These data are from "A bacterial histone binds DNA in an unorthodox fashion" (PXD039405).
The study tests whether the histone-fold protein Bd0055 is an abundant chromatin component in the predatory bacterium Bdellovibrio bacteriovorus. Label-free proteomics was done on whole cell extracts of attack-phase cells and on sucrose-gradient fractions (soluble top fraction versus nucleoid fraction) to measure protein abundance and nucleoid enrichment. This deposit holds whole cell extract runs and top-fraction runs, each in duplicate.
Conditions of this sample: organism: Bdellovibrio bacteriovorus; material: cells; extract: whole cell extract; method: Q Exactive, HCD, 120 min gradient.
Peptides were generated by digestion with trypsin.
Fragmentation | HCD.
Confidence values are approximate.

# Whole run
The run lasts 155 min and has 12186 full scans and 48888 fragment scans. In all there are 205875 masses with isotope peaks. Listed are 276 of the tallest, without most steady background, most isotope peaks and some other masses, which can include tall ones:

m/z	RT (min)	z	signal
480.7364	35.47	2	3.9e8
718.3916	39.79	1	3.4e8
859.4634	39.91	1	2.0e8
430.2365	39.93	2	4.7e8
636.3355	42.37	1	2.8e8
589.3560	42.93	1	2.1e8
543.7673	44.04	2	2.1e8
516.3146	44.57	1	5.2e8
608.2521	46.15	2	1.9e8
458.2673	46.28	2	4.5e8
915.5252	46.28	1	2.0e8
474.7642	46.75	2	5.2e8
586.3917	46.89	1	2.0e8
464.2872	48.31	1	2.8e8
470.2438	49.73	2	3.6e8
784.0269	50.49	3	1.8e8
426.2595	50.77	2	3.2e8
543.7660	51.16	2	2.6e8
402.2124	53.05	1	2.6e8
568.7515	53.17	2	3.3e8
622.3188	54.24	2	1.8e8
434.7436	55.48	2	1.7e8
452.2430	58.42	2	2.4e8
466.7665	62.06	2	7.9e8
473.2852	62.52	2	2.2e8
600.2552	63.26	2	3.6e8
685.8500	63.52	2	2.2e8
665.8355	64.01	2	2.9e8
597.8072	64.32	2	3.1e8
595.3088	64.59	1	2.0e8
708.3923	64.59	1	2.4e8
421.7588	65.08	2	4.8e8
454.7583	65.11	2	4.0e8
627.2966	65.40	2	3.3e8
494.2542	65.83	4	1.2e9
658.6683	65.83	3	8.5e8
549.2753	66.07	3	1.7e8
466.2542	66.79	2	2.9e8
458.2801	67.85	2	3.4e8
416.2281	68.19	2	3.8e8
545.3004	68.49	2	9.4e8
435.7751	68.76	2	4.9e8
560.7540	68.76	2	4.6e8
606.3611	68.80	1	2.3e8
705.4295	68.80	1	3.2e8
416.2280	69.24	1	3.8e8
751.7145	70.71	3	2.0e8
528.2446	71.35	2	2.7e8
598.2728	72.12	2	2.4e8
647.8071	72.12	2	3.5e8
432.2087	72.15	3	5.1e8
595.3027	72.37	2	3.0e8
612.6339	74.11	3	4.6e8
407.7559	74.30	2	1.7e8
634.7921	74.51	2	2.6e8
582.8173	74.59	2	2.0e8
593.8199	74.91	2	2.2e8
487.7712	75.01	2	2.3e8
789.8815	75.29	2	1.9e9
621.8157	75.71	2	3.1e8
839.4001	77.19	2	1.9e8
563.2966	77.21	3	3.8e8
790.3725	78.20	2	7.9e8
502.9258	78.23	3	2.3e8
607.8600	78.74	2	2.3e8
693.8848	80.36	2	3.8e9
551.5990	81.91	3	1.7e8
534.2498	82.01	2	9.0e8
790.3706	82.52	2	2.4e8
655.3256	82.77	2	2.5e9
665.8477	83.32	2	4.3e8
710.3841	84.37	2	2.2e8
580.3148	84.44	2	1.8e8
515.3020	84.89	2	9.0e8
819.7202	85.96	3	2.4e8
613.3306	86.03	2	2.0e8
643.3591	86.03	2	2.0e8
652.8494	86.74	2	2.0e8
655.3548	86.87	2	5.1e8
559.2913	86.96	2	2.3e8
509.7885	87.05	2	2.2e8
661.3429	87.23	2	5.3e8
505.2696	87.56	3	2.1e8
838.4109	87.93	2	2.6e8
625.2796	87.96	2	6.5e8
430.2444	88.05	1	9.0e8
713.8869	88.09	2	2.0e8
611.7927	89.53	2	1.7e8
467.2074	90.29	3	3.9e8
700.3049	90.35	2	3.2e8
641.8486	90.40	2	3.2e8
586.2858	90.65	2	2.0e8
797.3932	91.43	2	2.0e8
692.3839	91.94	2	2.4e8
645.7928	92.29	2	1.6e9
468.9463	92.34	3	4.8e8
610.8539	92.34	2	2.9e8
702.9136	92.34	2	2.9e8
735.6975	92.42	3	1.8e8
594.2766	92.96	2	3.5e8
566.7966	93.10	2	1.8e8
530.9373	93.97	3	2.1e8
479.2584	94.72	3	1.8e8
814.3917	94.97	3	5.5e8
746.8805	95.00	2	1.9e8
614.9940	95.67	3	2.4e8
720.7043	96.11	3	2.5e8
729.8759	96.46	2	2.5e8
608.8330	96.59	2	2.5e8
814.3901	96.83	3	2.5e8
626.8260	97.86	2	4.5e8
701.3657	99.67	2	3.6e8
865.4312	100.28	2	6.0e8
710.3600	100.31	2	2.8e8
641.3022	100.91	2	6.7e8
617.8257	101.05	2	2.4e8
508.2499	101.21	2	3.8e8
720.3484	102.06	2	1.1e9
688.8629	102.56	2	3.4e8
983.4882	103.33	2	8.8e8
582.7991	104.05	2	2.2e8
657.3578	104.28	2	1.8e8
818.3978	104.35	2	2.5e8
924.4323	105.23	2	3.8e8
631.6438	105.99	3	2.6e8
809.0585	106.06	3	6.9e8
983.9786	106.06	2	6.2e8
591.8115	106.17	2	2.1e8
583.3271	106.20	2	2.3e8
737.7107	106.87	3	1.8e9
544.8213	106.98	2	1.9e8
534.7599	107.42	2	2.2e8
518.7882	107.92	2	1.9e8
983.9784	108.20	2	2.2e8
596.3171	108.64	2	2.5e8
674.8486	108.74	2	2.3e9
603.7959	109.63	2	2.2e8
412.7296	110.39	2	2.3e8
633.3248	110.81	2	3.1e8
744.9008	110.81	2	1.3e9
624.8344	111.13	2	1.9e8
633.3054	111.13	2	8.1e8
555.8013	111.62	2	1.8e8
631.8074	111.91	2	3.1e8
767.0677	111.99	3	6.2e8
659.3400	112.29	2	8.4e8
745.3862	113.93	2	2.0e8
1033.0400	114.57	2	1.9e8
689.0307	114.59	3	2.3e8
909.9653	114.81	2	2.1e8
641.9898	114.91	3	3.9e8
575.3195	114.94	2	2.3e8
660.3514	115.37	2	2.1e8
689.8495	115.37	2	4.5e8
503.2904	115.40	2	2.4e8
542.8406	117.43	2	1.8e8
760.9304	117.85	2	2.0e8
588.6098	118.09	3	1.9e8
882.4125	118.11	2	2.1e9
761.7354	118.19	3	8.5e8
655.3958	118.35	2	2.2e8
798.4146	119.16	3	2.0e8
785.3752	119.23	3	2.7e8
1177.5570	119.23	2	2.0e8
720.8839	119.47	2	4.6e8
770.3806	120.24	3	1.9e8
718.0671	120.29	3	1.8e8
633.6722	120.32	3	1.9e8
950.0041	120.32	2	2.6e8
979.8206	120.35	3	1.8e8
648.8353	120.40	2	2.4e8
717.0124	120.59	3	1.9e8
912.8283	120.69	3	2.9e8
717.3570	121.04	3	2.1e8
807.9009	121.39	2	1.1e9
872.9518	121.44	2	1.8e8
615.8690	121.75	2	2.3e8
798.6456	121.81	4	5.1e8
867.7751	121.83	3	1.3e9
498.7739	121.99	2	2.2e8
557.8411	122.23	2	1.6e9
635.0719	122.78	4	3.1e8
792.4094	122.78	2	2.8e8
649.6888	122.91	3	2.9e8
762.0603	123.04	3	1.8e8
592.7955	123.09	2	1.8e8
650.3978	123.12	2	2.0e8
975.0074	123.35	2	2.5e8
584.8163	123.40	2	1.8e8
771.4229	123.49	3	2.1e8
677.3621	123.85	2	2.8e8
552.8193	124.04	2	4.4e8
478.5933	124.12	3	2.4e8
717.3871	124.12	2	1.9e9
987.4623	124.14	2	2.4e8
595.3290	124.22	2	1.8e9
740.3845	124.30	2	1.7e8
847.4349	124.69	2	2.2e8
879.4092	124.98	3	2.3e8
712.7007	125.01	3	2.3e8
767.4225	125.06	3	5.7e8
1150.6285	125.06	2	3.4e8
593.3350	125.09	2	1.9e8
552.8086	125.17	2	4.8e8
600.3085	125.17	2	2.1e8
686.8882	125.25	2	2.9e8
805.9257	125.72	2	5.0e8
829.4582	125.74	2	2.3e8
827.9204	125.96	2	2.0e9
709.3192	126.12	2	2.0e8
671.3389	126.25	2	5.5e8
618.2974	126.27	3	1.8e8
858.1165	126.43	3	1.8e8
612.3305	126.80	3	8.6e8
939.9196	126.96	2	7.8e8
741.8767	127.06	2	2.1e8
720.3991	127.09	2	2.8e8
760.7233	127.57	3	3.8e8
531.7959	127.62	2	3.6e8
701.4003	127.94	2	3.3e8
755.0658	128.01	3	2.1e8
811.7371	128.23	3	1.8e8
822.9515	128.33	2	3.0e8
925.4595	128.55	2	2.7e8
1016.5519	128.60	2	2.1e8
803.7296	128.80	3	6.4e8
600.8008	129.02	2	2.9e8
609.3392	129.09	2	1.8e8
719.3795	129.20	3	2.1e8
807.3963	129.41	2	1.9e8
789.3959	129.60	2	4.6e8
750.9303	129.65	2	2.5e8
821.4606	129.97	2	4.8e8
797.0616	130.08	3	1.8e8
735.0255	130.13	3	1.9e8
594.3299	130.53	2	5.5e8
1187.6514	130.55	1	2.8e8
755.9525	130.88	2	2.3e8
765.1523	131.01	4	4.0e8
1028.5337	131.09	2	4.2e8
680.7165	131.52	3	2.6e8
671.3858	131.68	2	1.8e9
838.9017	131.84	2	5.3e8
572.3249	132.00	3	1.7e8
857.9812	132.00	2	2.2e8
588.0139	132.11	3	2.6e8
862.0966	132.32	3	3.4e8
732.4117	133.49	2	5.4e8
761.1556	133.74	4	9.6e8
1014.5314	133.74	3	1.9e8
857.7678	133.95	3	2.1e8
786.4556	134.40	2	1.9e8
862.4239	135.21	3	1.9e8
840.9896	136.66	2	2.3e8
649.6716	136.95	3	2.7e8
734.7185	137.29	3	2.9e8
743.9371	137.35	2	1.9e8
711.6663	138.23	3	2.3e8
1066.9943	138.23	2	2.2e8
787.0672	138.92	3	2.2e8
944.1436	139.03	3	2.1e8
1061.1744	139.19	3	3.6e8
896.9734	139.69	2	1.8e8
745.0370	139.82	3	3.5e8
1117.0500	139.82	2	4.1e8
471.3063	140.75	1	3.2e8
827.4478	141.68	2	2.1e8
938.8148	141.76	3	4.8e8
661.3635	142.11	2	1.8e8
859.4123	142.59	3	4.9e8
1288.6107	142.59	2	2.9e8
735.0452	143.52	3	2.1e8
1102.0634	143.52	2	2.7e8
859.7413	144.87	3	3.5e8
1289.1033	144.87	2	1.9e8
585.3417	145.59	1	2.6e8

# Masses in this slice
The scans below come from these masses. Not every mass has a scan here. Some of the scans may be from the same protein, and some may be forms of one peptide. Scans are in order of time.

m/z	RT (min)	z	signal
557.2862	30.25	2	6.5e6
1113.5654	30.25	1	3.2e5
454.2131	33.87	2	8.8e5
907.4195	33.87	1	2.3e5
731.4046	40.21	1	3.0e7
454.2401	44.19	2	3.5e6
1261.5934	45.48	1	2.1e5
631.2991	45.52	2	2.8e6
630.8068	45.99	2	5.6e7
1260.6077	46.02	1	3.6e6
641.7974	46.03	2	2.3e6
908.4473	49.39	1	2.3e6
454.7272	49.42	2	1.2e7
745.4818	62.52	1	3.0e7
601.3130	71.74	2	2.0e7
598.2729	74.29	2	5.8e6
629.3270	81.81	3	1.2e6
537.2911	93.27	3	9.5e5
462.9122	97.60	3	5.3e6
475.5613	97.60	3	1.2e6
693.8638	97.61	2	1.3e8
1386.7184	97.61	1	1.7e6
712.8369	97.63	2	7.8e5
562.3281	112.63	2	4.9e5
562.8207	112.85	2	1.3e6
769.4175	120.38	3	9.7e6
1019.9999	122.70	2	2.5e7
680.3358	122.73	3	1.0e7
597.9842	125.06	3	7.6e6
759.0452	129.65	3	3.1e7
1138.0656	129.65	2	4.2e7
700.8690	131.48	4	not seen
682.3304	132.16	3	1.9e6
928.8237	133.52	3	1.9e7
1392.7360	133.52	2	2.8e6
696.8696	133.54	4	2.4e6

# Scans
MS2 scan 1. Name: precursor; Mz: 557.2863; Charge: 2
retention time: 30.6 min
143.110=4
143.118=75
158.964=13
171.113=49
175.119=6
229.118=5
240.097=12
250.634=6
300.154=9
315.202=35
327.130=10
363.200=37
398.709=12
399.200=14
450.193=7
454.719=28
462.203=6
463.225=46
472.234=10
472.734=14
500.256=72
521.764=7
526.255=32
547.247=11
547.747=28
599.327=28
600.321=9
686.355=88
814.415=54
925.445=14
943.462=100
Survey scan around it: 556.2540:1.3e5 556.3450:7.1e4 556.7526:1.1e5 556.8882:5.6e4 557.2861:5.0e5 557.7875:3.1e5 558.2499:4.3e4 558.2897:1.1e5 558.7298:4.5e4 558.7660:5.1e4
Candidate: AVEQSVHTSR - 0.99
Peak labels: 943.462: y8, 686.355: y6, 143.118: a2, 500.256: y4, 814.415: y7, 171.113: b2, 463.225: y8-H2O++, 363.200: y3, 599.327: y5, 399.200: y7-NH3++, 925.445: y8-H2O, 398.709: y7-H2O++, 472.234: y8++, 300.154: b3, 521.764: y9++, 175.119: y1, 229.118: int VE

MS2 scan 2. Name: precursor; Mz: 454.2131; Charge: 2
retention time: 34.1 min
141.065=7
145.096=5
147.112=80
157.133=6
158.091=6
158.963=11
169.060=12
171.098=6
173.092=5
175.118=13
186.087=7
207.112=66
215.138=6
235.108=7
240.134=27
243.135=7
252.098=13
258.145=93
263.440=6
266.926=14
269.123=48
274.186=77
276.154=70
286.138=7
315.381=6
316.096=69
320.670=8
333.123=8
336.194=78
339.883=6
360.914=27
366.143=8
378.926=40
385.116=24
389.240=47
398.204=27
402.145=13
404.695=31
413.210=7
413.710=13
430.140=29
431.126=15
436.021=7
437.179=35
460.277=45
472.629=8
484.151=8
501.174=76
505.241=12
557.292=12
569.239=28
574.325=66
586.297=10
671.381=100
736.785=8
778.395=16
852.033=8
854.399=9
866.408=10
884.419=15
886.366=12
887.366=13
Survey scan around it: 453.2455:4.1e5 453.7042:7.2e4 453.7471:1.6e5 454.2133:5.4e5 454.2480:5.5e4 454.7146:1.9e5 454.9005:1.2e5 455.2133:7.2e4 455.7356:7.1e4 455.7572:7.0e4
Candidate: EGM[Oxidation]NAIEK - 0.99
Peak labels: 258.145: y2-H2O, 147.112: y1, 501.174: b5-H2O, 276.154: y2, 316.096: b3-H2O, 574.325: y5, 389.240: y3, 460.277: y4, 430.140: b4-H2O, 431.126: b4-NH3, 557.292: y5-NH3, 169.060: b2-H2O, 333.123: int M[Oxidation]NA

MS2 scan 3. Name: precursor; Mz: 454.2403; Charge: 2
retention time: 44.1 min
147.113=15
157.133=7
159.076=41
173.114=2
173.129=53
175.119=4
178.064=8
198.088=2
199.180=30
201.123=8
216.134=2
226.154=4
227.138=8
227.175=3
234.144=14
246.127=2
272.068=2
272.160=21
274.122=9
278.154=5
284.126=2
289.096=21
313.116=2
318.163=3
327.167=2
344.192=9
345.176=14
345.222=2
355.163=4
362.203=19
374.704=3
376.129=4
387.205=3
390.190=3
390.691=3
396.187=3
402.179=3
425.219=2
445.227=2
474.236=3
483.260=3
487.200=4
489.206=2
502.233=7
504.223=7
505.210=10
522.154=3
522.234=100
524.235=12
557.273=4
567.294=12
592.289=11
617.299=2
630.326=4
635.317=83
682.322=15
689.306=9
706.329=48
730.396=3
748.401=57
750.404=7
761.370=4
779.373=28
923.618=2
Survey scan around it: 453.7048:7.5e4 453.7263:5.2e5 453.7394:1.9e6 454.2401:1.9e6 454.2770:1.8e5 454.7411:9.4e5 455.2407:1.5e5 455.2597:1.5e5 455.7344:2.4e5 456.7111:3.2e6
Candidate: SALIC[Carbamidomethyl]QSK as its M+1 isotope - 0.99
Peak labels: 522.234: y4, 635.317: y5, 748.401: y6, 159.076: b2, 199.180: int LI-CO, 289.096: int C[Carbamidomethyl]Q, 272.160: b3, 362.203: y3, 147.113: y1, 345.176: y3-NH3, 234.144: y2, 505.210: y4-NH3, 344.192: y3-H2O, 274.122: int IC[Carbamidomethyl], 504.223: y4-H2O, 376.129: int C[Carbamidomethyl]QS, 387.205: int LIC[Carbamidomethyl], 402.179: int IC[Carbamidomethyl]Q, 374.704: y6++, 227.175: int LI, 318.163: y5++, 730.396: y6-H2O, 246.127: int IC[Carbamidomethyl]-CO, 216.134: y2-H2O, 445.227: p-NH3++

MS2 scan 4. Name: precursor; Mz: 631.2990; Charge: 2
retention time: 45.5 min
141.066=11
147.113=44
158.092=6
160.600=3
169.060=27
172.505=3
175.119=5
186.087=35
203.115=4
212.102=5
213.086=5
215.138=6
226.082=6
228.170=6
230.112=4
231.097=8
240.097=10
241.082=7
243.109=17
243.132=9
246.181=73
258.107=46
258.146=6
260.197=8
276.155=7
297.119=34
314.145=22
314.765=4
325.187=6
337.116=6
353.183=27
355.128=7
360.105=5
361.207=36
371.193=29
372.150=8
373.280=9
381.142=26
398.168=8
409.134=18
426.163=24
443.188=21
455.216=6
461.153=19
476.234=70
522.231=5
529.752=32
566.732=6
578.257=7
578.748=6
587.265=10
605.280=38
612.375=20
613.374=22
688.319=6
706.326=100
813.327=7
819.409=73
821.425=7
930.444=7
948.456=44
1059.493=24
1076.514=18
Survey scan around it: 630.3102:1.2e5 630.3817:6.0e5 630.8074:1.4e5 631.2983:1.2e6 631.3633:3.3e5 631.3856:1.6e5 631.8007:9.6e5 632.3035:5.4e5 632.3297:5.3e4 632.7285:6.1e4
Candidate: ANQEITEN[Deamidated]DVK - 0.99
Peak labels: 706.326: y6, 246.181: y2, 819.409: y7, 476.234: y4, 258.107: int QE, 948.456: y8, 147.113: y1, 605.280: y5, 361.207: y3, 186.087: b2, 297.119: b3-NH3, 529.752: y9-H2O++, 371.193: int QEI, 353.183: int QEI-H2O, 169.060: b2-NH3, 426.163: b4-NH3, 1059.493: y9-NH3, 314.145: b3, 443.188: b4, 461.153: int TEN[Deamidated]D, 1076.514: y9, 243.109: int NQ, 240.097: int QE-H2O, 587.265: y5-H2O, 243.132: int EI, 231.097: int TE, 372.150: int NQE, 930.444: y8-H2O, 228.170: y2-H2O, 158.092: a2, 688.319: y6-H2O, 215.138: int IT, 360.105: int EN[Deamidated]D, 213.086: int TE-H2O, 230.112: int QE-CO

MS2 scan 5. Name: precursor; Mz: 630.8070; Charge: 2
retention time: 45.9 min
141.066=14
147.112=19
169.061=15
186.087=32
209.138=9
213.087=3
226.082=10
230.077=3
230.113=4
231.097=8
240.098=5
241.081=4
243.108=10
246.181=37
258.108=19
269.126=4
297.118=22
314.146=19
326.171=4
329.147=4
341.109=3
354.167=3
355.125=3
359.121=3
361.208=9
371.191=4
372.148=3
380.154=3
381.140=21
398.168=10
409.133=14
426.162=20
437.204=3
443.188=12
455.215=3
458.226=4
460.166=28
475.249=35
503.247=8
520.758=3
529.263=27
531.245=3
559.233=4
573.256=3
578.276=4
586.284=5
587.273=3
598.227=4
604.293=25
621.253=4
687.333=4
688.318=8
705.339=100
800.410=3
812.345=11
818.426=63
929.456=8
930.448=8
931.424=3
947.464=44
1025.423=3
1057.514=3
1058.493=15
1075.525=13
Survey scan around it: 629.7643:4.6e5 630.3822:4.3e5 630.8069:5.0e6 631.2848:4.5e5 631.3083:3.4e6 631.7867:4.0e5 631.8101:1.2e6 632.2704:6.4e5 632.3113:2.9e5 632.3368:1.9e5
Against scan 4, this peptide measures about 0.98 Da lighter. Recurring here: scan 4's b2, b3, b4, y1, y2 and y3. Shifted by that mass: scan 4's y4 to 475.249, y5 to 604.293, y6 to 705.339, y7 to 818.426, y8 to 947.464.
Candidate: ANQEITENDVK - 0.99
Peak labels: 705.339: y6, 818.426: y7, 947.464: y8, 246.181: y2, 475.249: y4, 186.087: b2, 460.166: int TEND, 529.263: y9-H2O++, 604.293: y5, 297.118: b3-NH3, 426.162: b4-NH3, 314.146: b3, 147.112: y1, 258.108: int QE, 169.061: b2-NH3, 1058.493: y9-NH3, 1075.525: y9, 443.188: b4, 243.108: int NQ, 361.208: y3, 688.318: y6-NH3, 231.097: int TE, 930.448: y8-NH3, 929.456: y8-H2O, 240.098: int QE-H2O, 586.284: y5-H2O, 687.333: y6-H2O, 230.113: int QE-CO, 458.226: y4-NH3, 329.147: int NDV, 371.191: int QEI, 230.077: int ND, 213.087: int TE-H2O, 359.121: int END, 800.410: y7-H2O, 341.109: int END-H2O, 1057.514: y9-H2O, 372.148: int NQE

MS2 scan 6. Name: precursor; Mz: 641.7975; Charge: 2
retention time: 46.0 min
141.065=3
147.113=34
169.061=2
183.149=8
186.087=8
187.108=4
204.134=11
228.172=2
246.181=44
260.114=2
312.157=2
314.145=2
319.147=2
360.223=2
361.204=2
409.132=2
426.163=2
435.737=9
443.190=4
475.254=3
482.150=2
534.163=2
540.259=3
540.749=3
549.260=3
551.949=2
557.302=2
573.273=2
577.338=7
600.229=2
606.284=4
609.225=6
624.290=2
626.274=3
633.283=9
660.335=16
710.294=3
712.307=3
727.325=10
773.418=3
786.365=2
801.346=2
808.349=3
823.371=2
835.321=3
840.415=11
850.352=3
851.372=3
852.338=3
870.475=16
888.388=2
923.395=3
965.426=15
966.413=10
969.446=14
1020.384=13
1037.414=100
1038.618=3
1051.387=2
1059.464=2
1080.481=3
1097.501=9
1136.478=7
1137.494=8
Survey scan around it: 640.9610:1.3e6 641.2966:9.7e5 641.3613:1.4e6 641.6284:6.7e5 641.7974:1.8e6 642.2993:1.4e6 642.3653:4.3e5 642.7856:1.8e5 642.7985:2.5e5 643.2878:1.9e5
Against scan 5, this peptide measures about 21.98 Da heavier. Shared peaks include scan 5's b2, b3, b4, y1, y2, y3 and y4. Moved by the same mass: scan 5's y5 to 626.274, y6 to 727.325, y7 to 840.415, y8 to 969.446, y9 to 1097.501.
Candidate: ANQEITENDVK and a sodium ion in place of a proton (+21.982 Da), position not fixed by the fragments - 0.90
Peak labels: 1037.414: b9, 246.181: y2, 147.113: y1, 969.446: y8, 1020.384: b9-NH3, 840.415: y7, 727.325: y6, 1097.501: y9, 633.283: p-NH3++, 186.087: b2, 1136.478: b10, 443.190: b4, 606.284: y10++, 475.254: y4, 808.349: b7, 710.294: y6-NH3, 1080.481: y9-NH3, 540.749: y9-NH3++, 540.259: y9-H2O++, 549.260: y9++, 626.274: y5, 426.163: b4-NH3, 314.145: b3, 169.061: b2-NH3, 228.172: y2-H2O, 823.371: y7-NH3, 482.150: int TE[Cation:Na]ND, 361.204: y3

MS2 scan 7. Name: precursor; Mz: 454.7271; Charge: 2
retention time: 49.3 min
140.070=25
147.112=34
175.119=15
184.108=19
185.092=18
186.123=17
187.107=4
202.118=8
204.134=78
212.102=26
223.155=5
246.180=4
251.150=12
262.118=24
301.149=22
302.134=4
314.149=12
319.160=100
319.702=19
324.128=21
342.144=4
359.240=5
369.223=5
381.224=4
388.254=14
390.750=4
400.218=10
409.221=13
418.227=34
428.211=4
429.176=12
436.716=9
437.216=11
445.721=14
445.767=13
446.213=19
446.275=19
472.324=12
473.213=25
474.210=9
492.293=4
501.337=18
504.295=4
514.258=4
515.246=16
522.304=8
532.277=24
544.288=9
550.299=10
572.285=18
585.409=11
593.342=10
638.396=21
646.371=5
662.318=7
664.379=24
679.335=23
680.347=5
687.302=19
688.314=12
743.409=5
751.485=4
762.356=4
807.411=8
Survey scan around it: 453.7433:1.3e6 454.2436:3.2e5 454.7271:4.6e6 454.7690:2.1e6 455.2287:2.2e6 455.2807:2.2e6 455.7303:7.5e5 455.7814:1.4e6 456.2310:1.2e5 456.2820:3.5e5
Candidate: QTFNVN[Deamidated]GK - 0.99
Peak labels: 319.160: y3, 204.134: y2, 418.227: y4, 147.112: y1, 212.102: b2-H2O, 473.213: b4-H2O, 532.277: y5, 262.118: int FN, 679.335: y6, 301.149: y3-H2O, 687.302: b6-H2O, 446.213: p-NH3++, 572.285: b5-H2O, 186.123: y2-H2O, 515.246: y5-NH3, 445.721: p-H2O++, 400.218: y4-H2O, 202.118: a2, 662.318: y6-NH3, 302.134: y3-NH3, 187.107: y2-NH3, 762.356: b7

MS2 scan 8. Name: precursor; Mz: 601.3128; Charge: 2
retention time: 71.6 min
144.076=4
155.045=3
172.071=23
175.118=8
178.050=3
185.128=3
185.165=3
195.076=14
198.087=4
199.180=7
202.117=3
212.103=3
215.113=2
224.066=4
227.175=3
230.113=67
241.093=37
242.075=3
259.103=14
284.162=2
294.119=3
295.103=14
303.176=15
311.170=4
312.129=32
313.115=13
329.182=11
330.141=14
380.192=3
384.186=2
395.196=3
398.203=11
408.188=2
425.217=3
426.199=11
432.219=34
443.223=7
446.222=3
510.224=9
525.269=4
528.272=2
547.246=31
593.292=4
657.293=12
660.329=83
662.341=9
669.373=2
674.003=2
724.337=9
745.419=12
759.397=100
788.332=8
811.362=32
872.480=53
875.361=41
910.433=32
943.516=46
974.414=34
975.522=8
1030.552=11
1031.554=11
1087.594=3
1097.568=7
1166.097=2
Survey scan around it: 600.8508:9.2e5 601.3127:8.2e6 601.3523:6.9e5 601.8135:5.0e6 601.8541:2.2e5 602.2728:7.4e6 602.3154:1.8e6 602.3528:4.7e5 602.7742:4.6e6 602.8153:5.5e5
Candidate: NGSALVIDEAGR - 0.99
Peak labels: 759.397: y7, 660.329: y6, 872.480: y8, 943.516: y9, 241.093: b3-H2O, 432.219: y4, 312.129: b4-H2O, 547.246: y5, 172.071: b2, 303.176: y3, 259.103: b3, 330.141: b4, 313.115: b4-NH3, 1031.554: y10 13C, 1030.552: y10, 426.199: b5-NH3, 175.118: y1, 443.223: b5, 525.269: b6-NH3, 144.076: a2, 242.075: b3-NH3, 425.217: b5-H2O, 155.045: b2-NH3, 185.128: int AL, 215.113: y2-NH3
Probable co-eluting peptide: TQVSMFDM[Oxidation]TK [z=2] - 230.113: b2, 329.182: b3, 395.196: y3, 510.224: y4, 657.293: y5, 788.332: y6, 875.361: y7

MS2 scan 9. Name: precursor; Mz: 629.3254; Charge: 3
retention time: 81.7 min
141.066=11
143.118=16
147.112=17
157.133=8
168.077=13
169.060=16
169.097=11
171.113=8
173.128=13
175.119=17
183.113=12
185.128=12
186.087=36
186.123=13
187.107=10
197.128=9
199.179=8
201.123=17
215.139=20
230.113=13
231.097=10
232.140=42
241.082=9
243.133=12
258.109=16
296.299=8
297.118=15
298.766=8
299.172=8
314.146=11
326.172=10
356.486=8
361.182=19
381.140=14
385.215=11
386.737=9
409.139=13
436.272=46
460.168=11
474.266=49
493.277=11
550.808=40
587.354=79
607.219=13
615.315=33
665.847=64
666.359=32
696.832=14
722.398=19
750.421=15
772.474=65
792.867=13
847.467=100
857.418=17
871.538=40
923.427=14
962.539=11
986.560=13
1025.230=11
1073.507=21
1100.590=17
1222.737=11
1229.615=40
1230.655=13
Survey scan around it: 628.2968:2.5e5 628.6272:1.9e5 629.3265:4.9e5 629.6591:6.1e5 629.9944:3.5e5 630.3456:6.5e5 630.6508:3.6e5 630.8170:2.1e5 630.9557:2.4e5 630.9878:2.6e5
Relative to scan 5, this peptide measures about 625.35 Da heavier. Shared peaks include that scan's b2 and b3. Moved by the same mass: scan 5's y1 to 772.474 (y6 here), y2 to 871.538 (y7 here), y3 to 986.560 (y8 here), y4 to 1100.590 (y9 here).
Candidate: ANQEITENDVK[Carbamidomethyl]IIEGR - 0.90
Peak labels: 587.354: y5, 772.474: y6, 665.847: y11++, 474.266: y4, 436.272: y7++, 232.140: y2, 871.538: y7, 550.808: y9++, 186.087: b2, 215.139: int IT, 361.182: y3, 722.398: y12++, 175.119: y1, 1100.590: y9, 258.109: int QE, 169.060: b2-NH3, 297.118: b3-NH3, 168.077: b2-H2O, 230.113: int QE-CO, 986.560: y8, 243.133: int EI, 314.146: b3, 460.168: int TEND, 231.097: int TE, 386.737: y6++, 197.128: int IT-H2O

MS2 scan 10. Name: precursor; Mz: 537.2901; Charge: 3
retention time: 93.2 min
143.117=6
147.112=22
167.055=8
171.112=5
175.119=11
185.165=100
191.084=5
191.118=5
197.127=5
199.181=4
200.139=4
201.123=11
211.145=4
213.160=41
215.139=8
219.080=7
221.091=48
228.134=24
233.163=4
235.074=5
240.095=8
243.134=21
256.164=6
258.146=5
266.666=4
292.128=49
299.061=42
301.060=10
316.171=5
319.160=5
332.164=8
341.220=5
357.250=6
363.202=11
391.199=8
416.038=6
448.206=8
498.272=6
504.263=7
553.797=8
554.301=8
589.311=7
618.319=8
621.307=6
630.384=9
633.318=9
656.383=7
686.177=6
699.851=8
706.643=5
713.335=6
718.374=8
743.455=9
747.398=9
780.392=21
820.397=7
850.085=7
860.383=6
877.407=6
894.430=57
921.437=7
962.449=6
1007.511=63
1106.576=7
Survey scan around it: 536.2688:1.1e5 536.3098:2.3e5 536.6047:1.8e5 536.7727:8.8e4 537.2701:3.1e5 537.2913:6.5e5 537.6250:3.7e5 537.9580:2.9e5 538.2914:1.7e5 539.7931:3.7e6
Candidate: LVYGAVLNFK[Carbamidomethyl]EGDK - 0.75
Peak labels: 185.165: a2, 1007.511: y8, 894.430: y7, 292.128: int YGA, 221.091: int YG, 213.160: b2, 228.134: int LN, 147.112: y1, 780.392: y6, 633.318: y5, 554.301: y9++ 13C, 553.797: y9++, 391.199: int VYGA, 448.206: y4, 1106.576: y9, 504.263: y8++, 589.311: y10++, 877.407: y7-NH3, 143.117: int AV-CO, 341.220: int GAVL, 319.160: y3, 171.112: int AV, 200.139: int LN-CO

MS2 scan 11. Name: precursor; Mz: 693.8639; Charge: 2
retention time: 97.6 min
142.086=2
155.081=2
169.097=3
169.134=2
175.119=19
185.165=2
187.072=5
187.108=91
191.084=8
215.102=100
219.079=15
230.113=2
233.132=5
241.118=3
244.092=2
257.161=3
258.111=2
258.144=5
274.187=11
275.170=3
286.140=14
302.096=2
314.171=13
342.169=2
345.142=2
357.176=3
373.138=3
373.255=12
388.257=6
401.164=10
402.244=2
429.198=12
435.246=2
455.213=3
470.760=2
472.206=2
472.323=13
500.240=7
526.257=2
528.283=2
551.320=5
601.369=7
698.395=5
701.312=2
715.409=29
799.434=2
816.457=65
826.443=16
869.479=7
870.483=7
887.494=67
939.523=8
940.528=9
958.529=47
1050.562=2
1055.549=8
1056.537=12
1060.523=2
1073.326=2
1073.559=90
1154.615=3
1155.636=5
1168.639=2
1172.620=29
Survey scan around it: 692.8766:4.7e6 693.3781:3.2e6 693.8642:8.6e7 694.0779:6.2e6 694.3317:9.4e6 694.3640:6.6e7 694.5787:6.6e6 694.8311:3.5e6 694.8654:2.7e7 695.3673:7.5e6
Candidate: DVVDAATNEVVVR - 0.99
Peak labels: 215.102: b2, 187.108: a2, 1073.559: y10, 887.494: y8, 816.457: y7, 958.529: y9, 715.409: y6, 1172.620: y11, 175.119: y1, 286.140: int VDA, 472.323: y4, 314.171: b3, 373.255: y3, 429.198: b4, 1056.537: y10-NH3, 274.187: y2, 940.528: y9-H2O, 1055.549: y10-H2O, 601.369: y5, 870.483: y8-H2O 13C, 869.479: y8-H2O, 500.240: b5, 187.072: int DA, 257.161: y2-NH3, 1154.615: y11-H2O, 357.176: int VDAA, 345.142: int TNE, 799.434: y7-NH3, 470.760: y9-H2O++, 435.246: y8-H2O++, 244.092: int NE, 258.111: int DAA

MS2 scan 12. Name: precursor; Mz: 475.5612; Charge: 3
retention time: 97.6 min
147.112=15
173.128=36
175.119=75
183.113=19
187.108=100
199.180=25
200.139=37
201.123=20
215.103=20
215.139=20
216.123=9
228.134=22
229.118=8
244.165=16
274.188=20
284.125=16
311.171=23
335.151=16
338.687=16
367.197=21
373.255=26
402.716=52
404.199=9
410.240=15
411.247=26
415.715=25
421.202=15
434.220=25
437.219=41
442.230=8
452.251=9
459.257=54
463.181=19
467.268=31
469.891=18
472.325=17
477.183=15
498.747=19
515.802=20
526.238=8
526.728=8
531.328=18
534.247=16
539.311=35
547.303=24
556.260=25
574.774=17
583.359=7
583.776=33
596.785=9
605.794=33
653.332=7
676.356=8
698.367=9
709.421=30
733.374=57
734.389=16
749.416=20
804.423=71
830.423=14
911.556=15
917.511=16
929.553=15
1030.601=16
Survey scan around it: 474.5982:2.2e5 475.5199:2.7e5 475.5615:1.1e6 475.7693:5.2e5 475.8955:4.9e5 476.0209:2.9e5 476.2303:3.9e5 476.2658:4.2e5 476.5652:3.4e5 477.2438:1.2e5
Compared with scan 11, the neutral mass is about 37.95 Da heavier. Shared peaks include scan 11's b2, y1, y2, y3 and y4.
Candidate: DVVDAATNEVVVR, carrying a calcium ion in place of two protons (+37.947 Da) at an undetermined site - 0.90
Peak labels: 187.108: a2, 175.119: y1, 437.219: y12+++, 605.794: y11++, 373.255: y3, 556.260: y10++, 274.188: y2, 215.103: b2, 498.747: y9++, 469.891: p-NH3+++, 472.325: y4, 596.785: y11-H2O++, 404.199: y11+++

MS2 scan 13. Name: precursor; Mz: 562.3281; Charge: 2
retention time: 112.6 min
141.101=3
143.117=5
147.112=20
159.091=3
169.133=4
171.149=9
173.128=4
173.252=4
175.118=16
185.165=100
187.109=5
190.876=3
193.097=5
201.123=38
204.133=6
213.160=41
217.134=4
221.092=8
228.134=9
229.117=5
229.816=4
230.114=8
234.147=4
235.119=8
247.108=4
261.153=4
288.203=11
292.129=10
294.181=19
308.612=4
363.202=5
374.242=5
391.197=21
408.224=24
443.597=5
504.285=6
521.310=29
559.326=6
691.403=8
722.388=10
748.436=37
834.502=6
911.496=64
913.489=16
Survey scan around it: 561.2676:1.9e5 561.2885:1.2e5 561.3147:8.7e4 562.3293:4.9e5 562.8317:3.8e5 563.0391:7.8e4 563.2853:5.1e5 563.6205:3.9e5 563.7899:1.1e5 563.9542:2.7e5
Candidate: LVYGAVLNFK - 0.99
Peak labels: 185.165: a2, 911.496: y8, 213.160: b2, 748.436: y7, 521.310: y4, 408.224: y3, 391.197: y3-NH3, 147.112: y1, 294.181: y2, 292.129: int YGA, 228.134: int LN, 221.092: int YG, 504.285: b5, 193.097: int YG-CO

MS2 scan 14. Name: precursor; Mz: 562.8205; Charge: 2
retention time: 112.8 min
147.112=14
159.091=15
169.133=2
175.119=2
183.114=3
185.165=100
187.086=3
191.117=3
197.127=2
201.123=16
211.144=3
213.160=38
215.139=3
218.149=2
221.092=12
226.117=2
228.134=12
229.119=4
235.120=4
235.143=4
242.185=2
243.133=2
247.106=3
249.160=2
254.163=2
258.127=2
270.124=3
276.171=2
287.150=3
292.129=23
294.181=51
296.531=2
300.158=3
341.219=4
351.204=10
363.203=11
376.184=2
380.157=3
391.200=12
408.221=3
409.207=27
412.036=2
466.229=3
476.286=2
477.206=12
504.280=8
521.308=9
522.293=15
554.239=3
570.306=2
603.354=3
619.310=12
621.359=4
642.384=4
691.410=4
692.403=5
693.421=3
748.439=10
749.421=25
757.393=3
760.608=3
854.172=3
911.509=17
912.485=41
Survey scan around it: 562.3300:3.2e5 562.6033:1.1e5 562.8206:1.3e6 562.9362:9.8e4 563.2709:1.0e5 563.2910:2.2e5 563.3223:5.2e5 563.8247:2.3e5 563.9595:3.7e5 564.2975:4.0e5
Compared with scan 13, this peptide measures about 0.98 Da heavier. Shared peaks include scan 13's b2, b5, y1 and y2. Moved by the same mass: scan 13's y3 to 409.207, y4 to 522.293, y7 to 749.421, y8 to 912.485.
Candidate: LVYGAVLN[Deamidated]FK - 0.99
Peak labels: 185.165: a2, 294.181: y2, 912.485: y8, 213.160: b2, 409.207: y3, 749.421: y7, 292.129: int YGA, 201.123: int LN[Deamidated]-CO, 522.293: y4, 147.112: y1, 221.092: int YG, 228.134: int GAV, 391.200: y3-H2O, 504.280: b5, 692.403: y6, 341.219: int GAVL, 229.119: int LN[Deamidated], 621.359: y5, 603.354: b6, 276.171: y2-H2O, 476.286: a5, 376.184: int LN[Deamidated]F

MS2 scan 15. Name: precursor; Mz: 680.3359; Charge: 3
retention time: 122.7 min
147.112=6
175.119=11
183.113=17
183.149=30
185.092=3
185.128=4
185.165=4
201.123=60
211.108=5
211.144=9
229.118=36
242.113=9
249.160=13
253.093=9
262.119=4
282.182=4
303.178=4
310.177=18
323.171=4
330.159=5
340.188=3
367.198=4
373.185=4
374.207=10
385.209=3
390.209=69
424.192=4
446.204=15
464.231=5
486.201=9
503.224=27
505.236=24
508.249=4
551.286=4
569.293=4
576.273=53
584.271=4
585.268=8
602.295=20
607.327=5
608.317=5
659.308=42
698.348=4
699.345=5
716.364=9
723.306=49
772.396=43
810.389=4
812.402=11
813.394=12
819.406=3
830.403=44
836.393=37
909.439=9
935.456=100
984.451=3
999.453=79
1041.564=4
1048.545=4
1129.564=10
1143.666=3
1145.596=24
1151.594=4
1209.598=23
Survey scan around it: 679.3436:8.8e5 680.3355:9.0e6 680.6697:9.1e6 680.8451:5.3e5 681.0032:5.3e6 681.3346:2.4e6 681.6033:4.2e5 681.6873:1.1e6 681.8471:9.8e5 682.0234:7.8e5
Candidate: EVVGPSFNPIYIM[Oxidation]ADSGAR - 0.99
Peak labels: 935.456: y9-CH4SO, 999.453: y9, 390.209: y4, 201.123: a2, 576.273: y6, 723.306: y7, 830.403: b8, 772.396: y8-CH4SO, 659.308: y7-CH4SO, 836.393: y8, 229.118: b2, 183.149: int PI-CO, 1145.596: y11-CH4SO, 505.236: y5, 1209.598: y11, 310.177: b3-H2O, 446.204: int PSFN, 175.119: y1, 374.207: int PIY, 211.144: int PI, 242.113: int GPS, 716.364: b7, 909.439: b9-H2O, 211.108: b2-H2O, 1048.545: y10-CH4SO, 373.185: y4-NH3, 424.192: int YIM[Oxidation], 698.348: b7-H2O, 367.198: b4-H2O, 569.293: b6, 303.178: y3, 262.119: int FN, 551.286: b6-H2O, 385.209: b4, 185.092: int PS

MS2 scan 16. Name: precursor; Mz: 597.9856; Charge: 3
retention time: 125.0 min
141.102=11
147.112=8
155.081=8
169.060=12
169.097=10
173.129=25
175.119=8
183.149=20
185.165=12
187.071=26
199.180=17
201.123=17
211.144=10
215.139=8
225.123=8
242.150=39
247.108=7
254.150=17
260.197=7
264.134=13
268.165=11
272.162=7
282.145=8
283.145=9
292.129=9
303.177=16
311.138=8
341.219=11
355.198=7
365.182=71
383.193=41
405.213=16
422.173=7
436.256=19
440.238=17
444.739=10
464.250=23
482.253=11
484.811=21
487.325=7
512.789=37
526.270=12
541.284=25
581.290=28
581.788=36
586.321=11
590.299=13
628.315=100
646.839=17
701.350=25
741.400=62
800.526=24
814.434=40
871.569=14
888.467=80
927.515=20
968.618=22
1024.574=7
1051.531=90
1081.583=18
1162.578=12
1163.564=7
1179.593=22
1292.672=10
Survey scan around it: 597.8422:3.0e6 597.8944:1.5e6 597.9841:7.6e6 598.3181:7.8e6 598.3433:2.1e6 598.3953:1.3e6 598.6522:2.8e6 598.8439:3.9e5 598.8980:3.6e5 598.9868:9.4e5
Candidate: EGLTVIQYFISTHGAR - 0.99
Peak labels: 628.315: y6, 888.467: y8, 383.193: b4-H2O, 242.150: int IQ, 581.788: y10-NH3++, 581.290: y10-H2O++, 187.071: b2, 541.284: y5, 173.129: int TV-CO, 1179.593: y10, 646.839: y11++, 201.123: int TV, 440.238: y4, 303.177: y3, 405.213: int IQY, 264.134: int QY-CO, 590.299: y10++, 526.270: y9++, 169.060: b2-H2O, 341.219: int VIQ, 444.739: y8++, 1292.672: y11, 283.145: int YF-CO, 292.129: int QY, 311.138: int YF, 282.145: b3-H2O, 215.139: int LT, 175.119: y1, 272.162: a3

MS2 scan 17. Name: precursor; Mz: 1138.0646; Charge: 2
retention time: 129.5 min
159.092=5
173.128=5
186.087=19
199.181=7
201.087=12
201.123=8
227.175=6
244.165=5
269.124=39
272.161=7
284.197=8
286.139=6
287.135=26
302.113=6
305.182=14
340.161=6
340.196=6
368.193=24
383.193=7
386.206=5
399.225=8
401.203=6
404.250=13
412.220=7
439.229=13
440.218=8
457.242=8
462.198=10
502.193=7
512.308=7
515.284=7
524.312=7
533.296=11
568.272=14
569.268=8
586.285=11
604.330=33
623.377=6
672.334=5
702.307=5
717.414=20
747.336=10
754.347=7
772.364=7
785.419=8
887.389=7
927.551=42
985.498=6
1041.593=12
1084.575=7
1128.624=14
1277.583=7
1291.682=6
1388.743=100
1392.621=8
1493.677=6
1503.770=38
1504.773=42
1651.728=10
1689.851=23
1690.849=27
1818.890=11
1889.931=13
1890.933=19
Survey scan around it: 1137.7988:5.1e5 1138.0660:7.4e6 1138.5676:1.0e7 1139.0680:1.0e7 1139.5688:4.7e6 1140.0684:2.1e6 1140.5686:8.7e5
Candidate: GQTVAEWDPYSNPIIAEVSAK - 0.99
Peak labels: 1388.743: y13, 1504.773: y14 13C, 927.551: y9, 269.124: b3-H2O, 1503.770: y14, 604.330: y6, 1690.849: y15 13C, 287.135: b3, 368.193: b4-H2O, 1689.851: y15, 717.414: y7, 186.087: b2, 1890.933: y17 13C, 305.182: y3, 568.272: b6-H2O, 1128.624: y11, 439.229: b5-H2O, 1889.931: y17, 404.250: y4, 201.087: int AE, 1041.593: y10, 1818.890: y16, 586.285: b6, 533.296: y5, 462.198: int PYSN, 201.123: y2-NH3, 457.242: b5, 440.218: b5-NH3, 502.193: int AEWD, 887.389: b8, 272.161: int TVA, 772.364: b7, 515.284: y5-H2O, 199.181: int II-CO, 754.347: b7-H2O, 412.220: int SNPI, 401.203: int TVAE, 302.113: int WD, 227.175: int II, 623.377: int PIIAEV, 1291.682: y12, 386.206: b4, 672.334: int PYSNPI, 159.092: immonium W

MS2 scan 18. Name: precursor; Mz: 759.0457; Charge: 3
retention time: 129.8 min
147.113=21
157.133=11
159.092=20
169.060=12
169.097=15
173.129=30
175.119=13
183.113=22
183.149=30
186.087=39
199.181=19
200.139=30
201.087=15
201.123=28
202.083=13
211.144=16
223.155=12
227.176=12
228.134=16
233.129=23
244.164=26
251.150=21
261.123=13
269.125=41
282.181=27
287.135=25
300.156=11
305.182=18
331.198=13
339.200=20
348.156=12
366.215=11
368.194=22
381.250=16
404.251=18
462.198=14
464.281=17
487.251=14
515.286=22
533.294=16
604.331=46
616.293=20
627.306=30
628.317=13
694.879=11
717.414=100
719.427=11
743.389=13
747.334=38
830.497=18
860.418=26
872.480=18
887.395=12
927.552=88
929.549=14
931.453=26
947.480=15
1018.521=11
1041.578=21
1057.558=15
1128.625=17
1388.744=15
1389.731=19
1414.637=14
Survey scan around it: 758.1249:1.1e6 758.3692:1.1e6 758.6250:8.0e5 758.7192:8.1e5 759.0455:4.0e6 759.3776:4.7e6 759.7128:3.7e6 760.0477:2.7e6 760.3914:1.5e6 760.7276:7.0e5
Same neutral mass as scan 17, in a different charge state and at about the same time. Recurring here: scan 17's y3, y4, y5, y6, y7, y9, y11 and y13.
Candidate: GQTVAEWDPYSNPIIAEVSAK - 0.99
Peak labels: 717.414: y7, 927.552: y9, 604.331: y6, 269.125: b3-H2O, 186.087: b2, 183.149: int PI-CO, 200.139: y2-H2O, 201.123: y2-NH3, 287.135: b3, 233.129: int PY-CO, 515.286: y5-H2O, 368.194: b4-H2O, 147.113: y1, 159.092: immonium W, 199.181: int II-CO, 830.497: y8, 404.251: y4, 305.182: y3, 1128.625: y11, 464.281: y9++, 211.144: int PI, 533.294: y5, 201.087: int AE, 1388.744: y13, 462.198: int PYSN, 743.389: y14-H2O++, 202.083: int SN, 261.123: int PY, 348.156: int PYS, 169.060: b2-NH3, 227.176: int II, 887.395: b8, 300.156: int VAE, 694.879: y13++

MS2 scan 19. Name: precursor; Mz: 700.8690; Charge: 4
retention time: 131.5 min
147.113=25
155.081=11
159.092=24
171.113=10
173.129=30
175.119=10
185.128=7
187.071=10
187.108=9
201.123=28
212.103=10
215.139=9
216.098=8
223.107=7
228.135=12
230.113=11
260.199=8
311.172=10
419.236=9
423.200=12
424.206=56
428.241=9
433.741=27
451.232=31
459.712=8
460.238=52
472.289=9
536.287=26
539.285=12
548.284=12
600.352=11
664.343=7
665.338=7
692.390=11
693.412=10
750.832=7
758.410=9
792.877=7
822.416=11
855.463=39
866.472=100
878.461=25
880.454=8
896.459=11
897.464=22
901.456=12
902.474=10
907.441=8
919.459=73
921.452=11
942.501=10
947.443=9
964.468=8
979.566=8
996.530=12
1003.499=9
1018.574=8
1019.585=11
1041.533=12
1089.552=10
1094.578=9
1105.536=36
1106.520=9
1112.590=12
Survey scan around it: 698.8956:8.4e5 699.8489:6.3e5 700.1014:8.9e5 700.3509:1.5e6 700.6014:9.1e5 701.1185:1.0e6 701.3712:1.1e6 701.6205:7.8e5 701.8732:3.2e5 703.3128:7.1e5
Candidate: GATVNLGETVGIIAAQSIGEPGTQLTM[Oxidation]R - 0.90
Peak labels: 919.459: y8, 460.238: y8++, 1105.536: y10, 451.232: y8-H2O++, 536.287: y4, 423.200: y3, 1041.533: y10-CH4SO, 539.285: b6-NH3, 1112.590: b12, 901.456: y8-H2O, 230.113: b3, 822.416: y7, 175.119: y1, 942.501: b10, 212.103: y3++, 311.172: b4-H2O, 472.289: y4-CH4SO, 1094.578: y21++, 428.241: y8-CH4SO++, 664.343: y5

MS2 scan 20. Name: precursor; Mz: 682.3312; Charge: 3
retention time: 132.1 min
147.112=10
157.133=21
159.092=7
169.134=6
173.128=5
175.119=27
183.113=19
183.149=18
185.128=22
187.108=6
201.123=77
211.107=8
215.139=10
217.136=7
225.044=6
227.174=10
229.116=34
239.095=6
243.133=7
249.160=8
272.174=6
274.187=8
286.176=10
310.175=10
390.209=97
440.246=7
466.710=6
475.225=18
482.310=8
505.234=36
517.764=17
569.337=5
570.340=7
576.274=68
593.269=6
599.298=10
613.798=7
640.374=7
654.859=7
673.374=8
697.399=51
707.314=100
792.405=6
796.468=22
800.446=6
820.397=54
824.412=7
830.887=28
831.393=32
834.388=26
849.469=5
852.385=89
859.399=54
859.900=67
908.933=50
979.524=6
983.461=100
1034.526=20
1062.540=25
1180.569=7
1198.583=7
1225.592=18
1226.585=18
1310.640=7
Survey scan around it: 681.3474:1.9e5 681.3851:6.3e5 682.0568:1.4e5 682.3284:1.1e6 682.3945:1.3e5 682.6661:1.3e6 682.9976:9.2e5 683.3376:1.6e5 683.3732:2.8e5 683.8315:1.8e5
Candidate: unidentified

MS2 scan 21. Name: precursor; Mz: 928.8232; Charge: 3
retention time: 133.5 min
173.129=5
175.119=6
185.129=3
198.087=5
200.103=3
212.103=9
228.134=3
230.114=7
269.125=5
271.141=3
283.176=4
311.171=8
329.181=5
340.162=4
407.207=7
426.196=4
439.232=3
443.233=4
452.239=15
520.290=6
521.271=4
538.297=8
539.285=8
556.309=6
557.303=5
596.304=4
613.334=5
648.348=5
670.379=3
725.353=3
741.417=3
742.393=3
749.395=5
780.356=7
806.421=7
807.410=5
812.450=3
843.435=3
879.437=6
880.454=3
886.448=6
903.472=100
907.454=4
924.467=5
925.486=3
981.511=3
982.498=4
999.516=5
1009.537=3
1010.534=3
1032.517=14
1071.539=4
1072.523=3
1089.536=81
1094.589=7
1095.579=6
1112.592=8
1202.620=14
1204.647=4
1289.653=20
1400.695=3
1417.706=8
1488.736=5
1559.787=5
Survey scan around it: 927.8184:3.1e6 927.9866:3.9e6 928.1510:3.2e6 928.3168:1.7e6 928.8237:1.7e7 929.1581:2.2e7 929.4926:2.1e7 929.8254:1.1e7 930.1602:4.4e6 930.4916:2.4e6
Compared with scan 19, this peptide measures about 16.00 Da lighter. The peaks in common include that scan's b3, b12 and y1. Moved by the same mass: scan 19's y3 to 407.207, y4 to 520.290, y5 to 648.348, y7 to 806.421, y8 to 903.472.
Candidate: GATVNLGETVGIIAAQSIGEPGTQLTMR - 0.99
Peak labels: 903.472: y8, 1089.536: y10, 1289.653: y12, 452.239: y8++, 1202.620: y11, 1032.517: y9, 212.103: b3-H2O, 1112.592: b12, 311.171: b4-H2O, 538.297: b6-H2O, 1417.706: y13, 539.285: b6-NH3, 806.421: y7, 230.114: b3, 1094.589: b12-H2O, 407.207: y3, 556.309: b6, 1095.579: b12-NH3, 520.290: y4, 175.119: y1, 886.448: y8-NH3, 749.395: y6, 1488.736: y14, 648.348: y5, 613.334: b7, 999.516: b11, 1559.787: y15, 329.181: b4, 426.196: b5-NH3, 1071.539: y10-H2O, 596.304: b7-NH3, 185.129: int IA, 228.134: int NL, 200.103: int AQ, 981.511: b11-H2O, 271.141: int AAQ, 725.353: b8-NH3, 1400.695: y13-NH3

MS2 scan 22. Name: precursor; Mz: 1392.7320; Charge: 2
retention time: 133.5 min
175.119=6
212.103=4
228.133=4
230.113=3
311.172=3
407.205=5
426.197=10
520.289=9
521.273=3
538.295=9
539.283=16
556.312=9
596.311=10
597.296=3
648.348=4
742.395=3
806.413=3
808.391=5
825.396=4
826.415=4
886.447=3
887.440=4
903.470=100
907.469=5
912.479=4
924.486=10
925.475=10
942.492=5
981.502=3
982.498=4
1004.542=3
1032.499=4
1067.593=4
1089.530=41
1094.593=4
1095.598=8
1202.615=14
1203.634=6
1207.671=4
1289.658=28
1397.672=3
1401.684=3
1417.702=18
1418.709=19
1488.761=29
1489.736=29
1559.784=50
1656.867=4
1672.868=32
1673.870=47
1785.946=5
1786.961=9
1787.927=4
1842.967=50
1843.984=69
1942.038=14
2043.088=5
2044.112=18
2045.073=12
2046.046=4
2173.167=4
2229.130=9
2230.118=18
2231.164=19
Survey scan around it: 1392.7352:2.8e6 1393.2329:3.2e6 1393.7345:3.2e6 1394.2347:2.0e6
The same neutral mass as scan 21, in a different charge state and at about the same time. Recurring here: that scan's y7, y8, y10, y11, y12, y13, y14 and y15.
Candidate: GATVNLGETVGIIAAQSIGEPGTQLTMR - 0.99
Peak labels: 903.470: y8, 1843.984: y18 13C, 1842.967: y18, 1559.784: y15, 1673.870: y16 13C, 1089.530: y10, 1672.868: y16, 1488.761: y14, 1289.658: y12, 1418.709: y13 13C, 1417.702: y13, 2230.118: y22 13C, 539.283: b6-NH3, 1942.038: y19, 1202.615: y11, 426.197: b5-NH3, 924.486: b10-H2O, 1786.961: y17 13C, 538.295: b6-H2O, 2229.130: y22, 556.312: b6, 520.289: y4, 175.119: y1, 1785.946: y17, 2043.088: y20, 942.492: b10, 407.205: y3, 648.348: y5, 1094.593: b12-H2O, 1207.671: b13-H2O, 982.498: b11-H2O 13C, 212.103: b3-H2O, 228.133: int NL, 886.447: y8-NH3, 806.413: y7, 981.502: b11-H2O, 311.172: b4-H2O, 230.113: b3

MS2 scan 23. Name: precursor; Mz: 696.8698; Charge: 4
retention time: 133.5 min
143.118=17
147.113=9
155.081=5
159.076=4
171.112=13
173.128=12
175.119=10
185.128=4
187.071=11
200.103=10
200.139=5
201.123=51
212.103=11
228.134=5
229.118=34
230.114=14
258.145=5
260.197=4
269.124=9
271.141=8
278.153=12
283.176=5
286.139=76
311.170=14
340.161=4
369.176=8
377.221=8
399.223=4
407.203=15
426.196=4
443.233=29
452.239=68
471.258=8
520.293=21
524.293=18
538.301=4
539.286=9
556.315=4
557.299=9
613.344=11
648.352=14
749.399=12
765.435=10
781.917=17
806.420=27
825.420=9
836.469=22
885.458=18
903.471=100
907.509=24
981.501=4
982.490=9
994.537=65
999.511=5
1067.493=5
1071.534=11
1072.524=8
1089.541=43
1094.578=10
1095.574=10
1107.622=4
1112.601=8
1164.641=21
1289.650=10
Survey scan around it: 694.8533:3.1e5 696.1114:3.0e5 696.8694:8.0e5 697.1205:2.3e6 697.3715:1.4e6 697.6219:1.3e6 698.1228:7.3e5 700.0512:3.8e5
Same neutral mass as scan 22, at another charge and at about the same time. The peaks in common include scan 22's y1, y3, y4, y5, y7, y8, y10 and y12.
Candidate: GATVNLGETVGIIAAQSIGEPGTQLTMR - 0.99
Peak labels: 903.471: y8, 452.239: y8++, 201.123: int TV, 1089.541: y10, 443.233: b5, 806.420: y7, 520.293: y4, 885.458: y8-H2O, 143.118: int LG-CO, 407.203: y3, 230.114: b3, 311.170: b4-H2O, 648.352: y5, 171.112: int LG, 173.128: int TV-CO, 749.399: y6, 1071.534: y10-H2O, 187.071: int GE, 212.103: b3-H2O, 1095.574: b12-NH3, 200.103: int AQ, 1094.578: b12-H2O, 1289.650: y12, 175.119: y1, 982.490: b11-NH3, 539.286: b6-NH3, 825.420: b9-H2O, 271.141: int AAQ, 1112.601: b12, 1072.524: y10-NH3, 155.081: int PG, 200.139: int NL-CO, 258.145: int TVG, 999.511: b11, 228.134: int NL, 981.501: b11-H2O, 538.301: b6-H2O, 426.196: b5-NH3, 556.315: b6, 185.128: int IA, 159.076: int GT

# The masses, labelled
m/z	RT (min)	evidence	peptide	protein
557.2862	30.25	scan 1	AVEQSVHTSR	rpoC
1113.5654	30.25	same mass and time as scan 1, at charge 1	AVEQSVHTSR	rpoC
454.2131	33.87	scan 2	EGM[Oxidation]NAIEK	rpoC
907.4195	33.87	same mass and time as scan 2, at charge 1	EGM[Oxidation]NAIEK	rpoC
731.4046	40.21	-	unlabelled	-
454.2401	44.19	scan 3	SALIC[Carbamidomethyl]QSK as its M+1 isotope	rpoC
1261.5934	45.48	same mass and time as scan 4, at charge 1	ANQEITEN[Deamidated]DVK	rpoC
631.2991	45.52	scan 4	ANQEITEN[Deamidated]DVK	rpoC
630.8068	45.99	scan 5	ANQEITENDVK	rpoC
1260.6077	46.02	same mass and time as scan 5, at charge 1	ANQEITENDVK	rpoC
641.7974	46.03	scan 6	ANQEITENDVK and a sodium ion in place of a proton (+21.982 Da), position not fixed by the fragments	rpoC
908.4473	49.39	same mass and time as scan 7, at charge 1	QTFNVN[Deamidated]GK	rpoC
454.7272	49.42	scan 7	QTFNVN[Deamidated]GK	rpoC
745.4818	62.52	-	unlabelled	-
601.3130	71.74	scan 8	NGSALVIDEAGR	rpoC
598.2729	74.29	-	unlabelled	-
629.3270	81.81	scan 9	ANQEITENDVK[Carbamidomethyl]IIEGR	rpoC
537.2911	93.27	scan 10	LVYGAVLNFK[Carbamidomethyl]EGDK (uncertain)	rpoC, if the peptide is right
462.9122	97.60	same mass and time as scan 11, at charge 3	DVVDAATNEVVVR	rpoC
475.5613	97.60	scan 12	DVVDAATNEVVVR with a calcium ion in place of two protons (+37.947 Da) (unlocalised)	rpoC
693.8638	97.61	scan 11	DVVDAATNEVVVR	rpoC
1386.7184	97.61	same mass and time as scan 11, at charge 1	DVVDAATNEVVVR	rpoC
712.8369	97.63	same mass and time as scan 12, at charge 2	DVVDAATNEVVVR with a calcium ion in place of two protons (+37.947 Da); the site is not settled	rpoC
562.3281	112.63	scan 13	LVYGAVLNFK	rpoC
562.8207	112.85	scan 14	LVYGAVLN[Deamidated]FK	rpoC
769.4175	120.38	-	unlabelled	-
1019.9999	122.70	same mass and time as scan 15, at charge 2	EVVGPSFNPIYIM[Oxidation]ADSGAR	rpoC
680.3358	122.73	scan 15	EVVGPSFNPIYIM[Oxidation]ADSGAR	rpoC
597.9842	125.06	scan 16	EGLTVIQYFISTHGAR	rpoC
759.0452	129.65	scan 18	GQTVAEWDPYSNPIIAEVSAK	rpoC
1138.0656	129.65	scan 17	GQTVAEWDPYSNPIIAEVSAK	rpoC
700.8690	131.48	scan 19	GATVNLGETVGIIAAQSIGEPGTQLTM[Oxidation]R	rpoC
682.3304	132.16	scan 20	unlabelled	-
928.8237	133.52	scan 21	GATVNLGETVGIIAAQSIGEPGTQLTMR	rpoC
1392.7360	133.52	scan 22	GATVNLGETVGIIAAQSIGEPGTQLTMR	rpoC
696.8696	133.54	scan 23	GATVNLGETVGIIAAQSIGEPGTQLTMR	rpoC

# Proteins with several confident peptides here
- Scans 1, 2, 3, 4, 5, 6, 7, 8, 9, 11, 12, 13, 14, 15, 16, 17, 18, 19, 21, 22 and 23: 13 peptides of DNA-directed RNA polymerase subunit beta' (rpoC, Q6MJ10). These scans cover residues 683-717, 751-766, 833-861, 870-877, 892-919, 930-939, 965-976, 983-992 and 1000-1020 of its 1375 residues. Scan 10 may belong here too.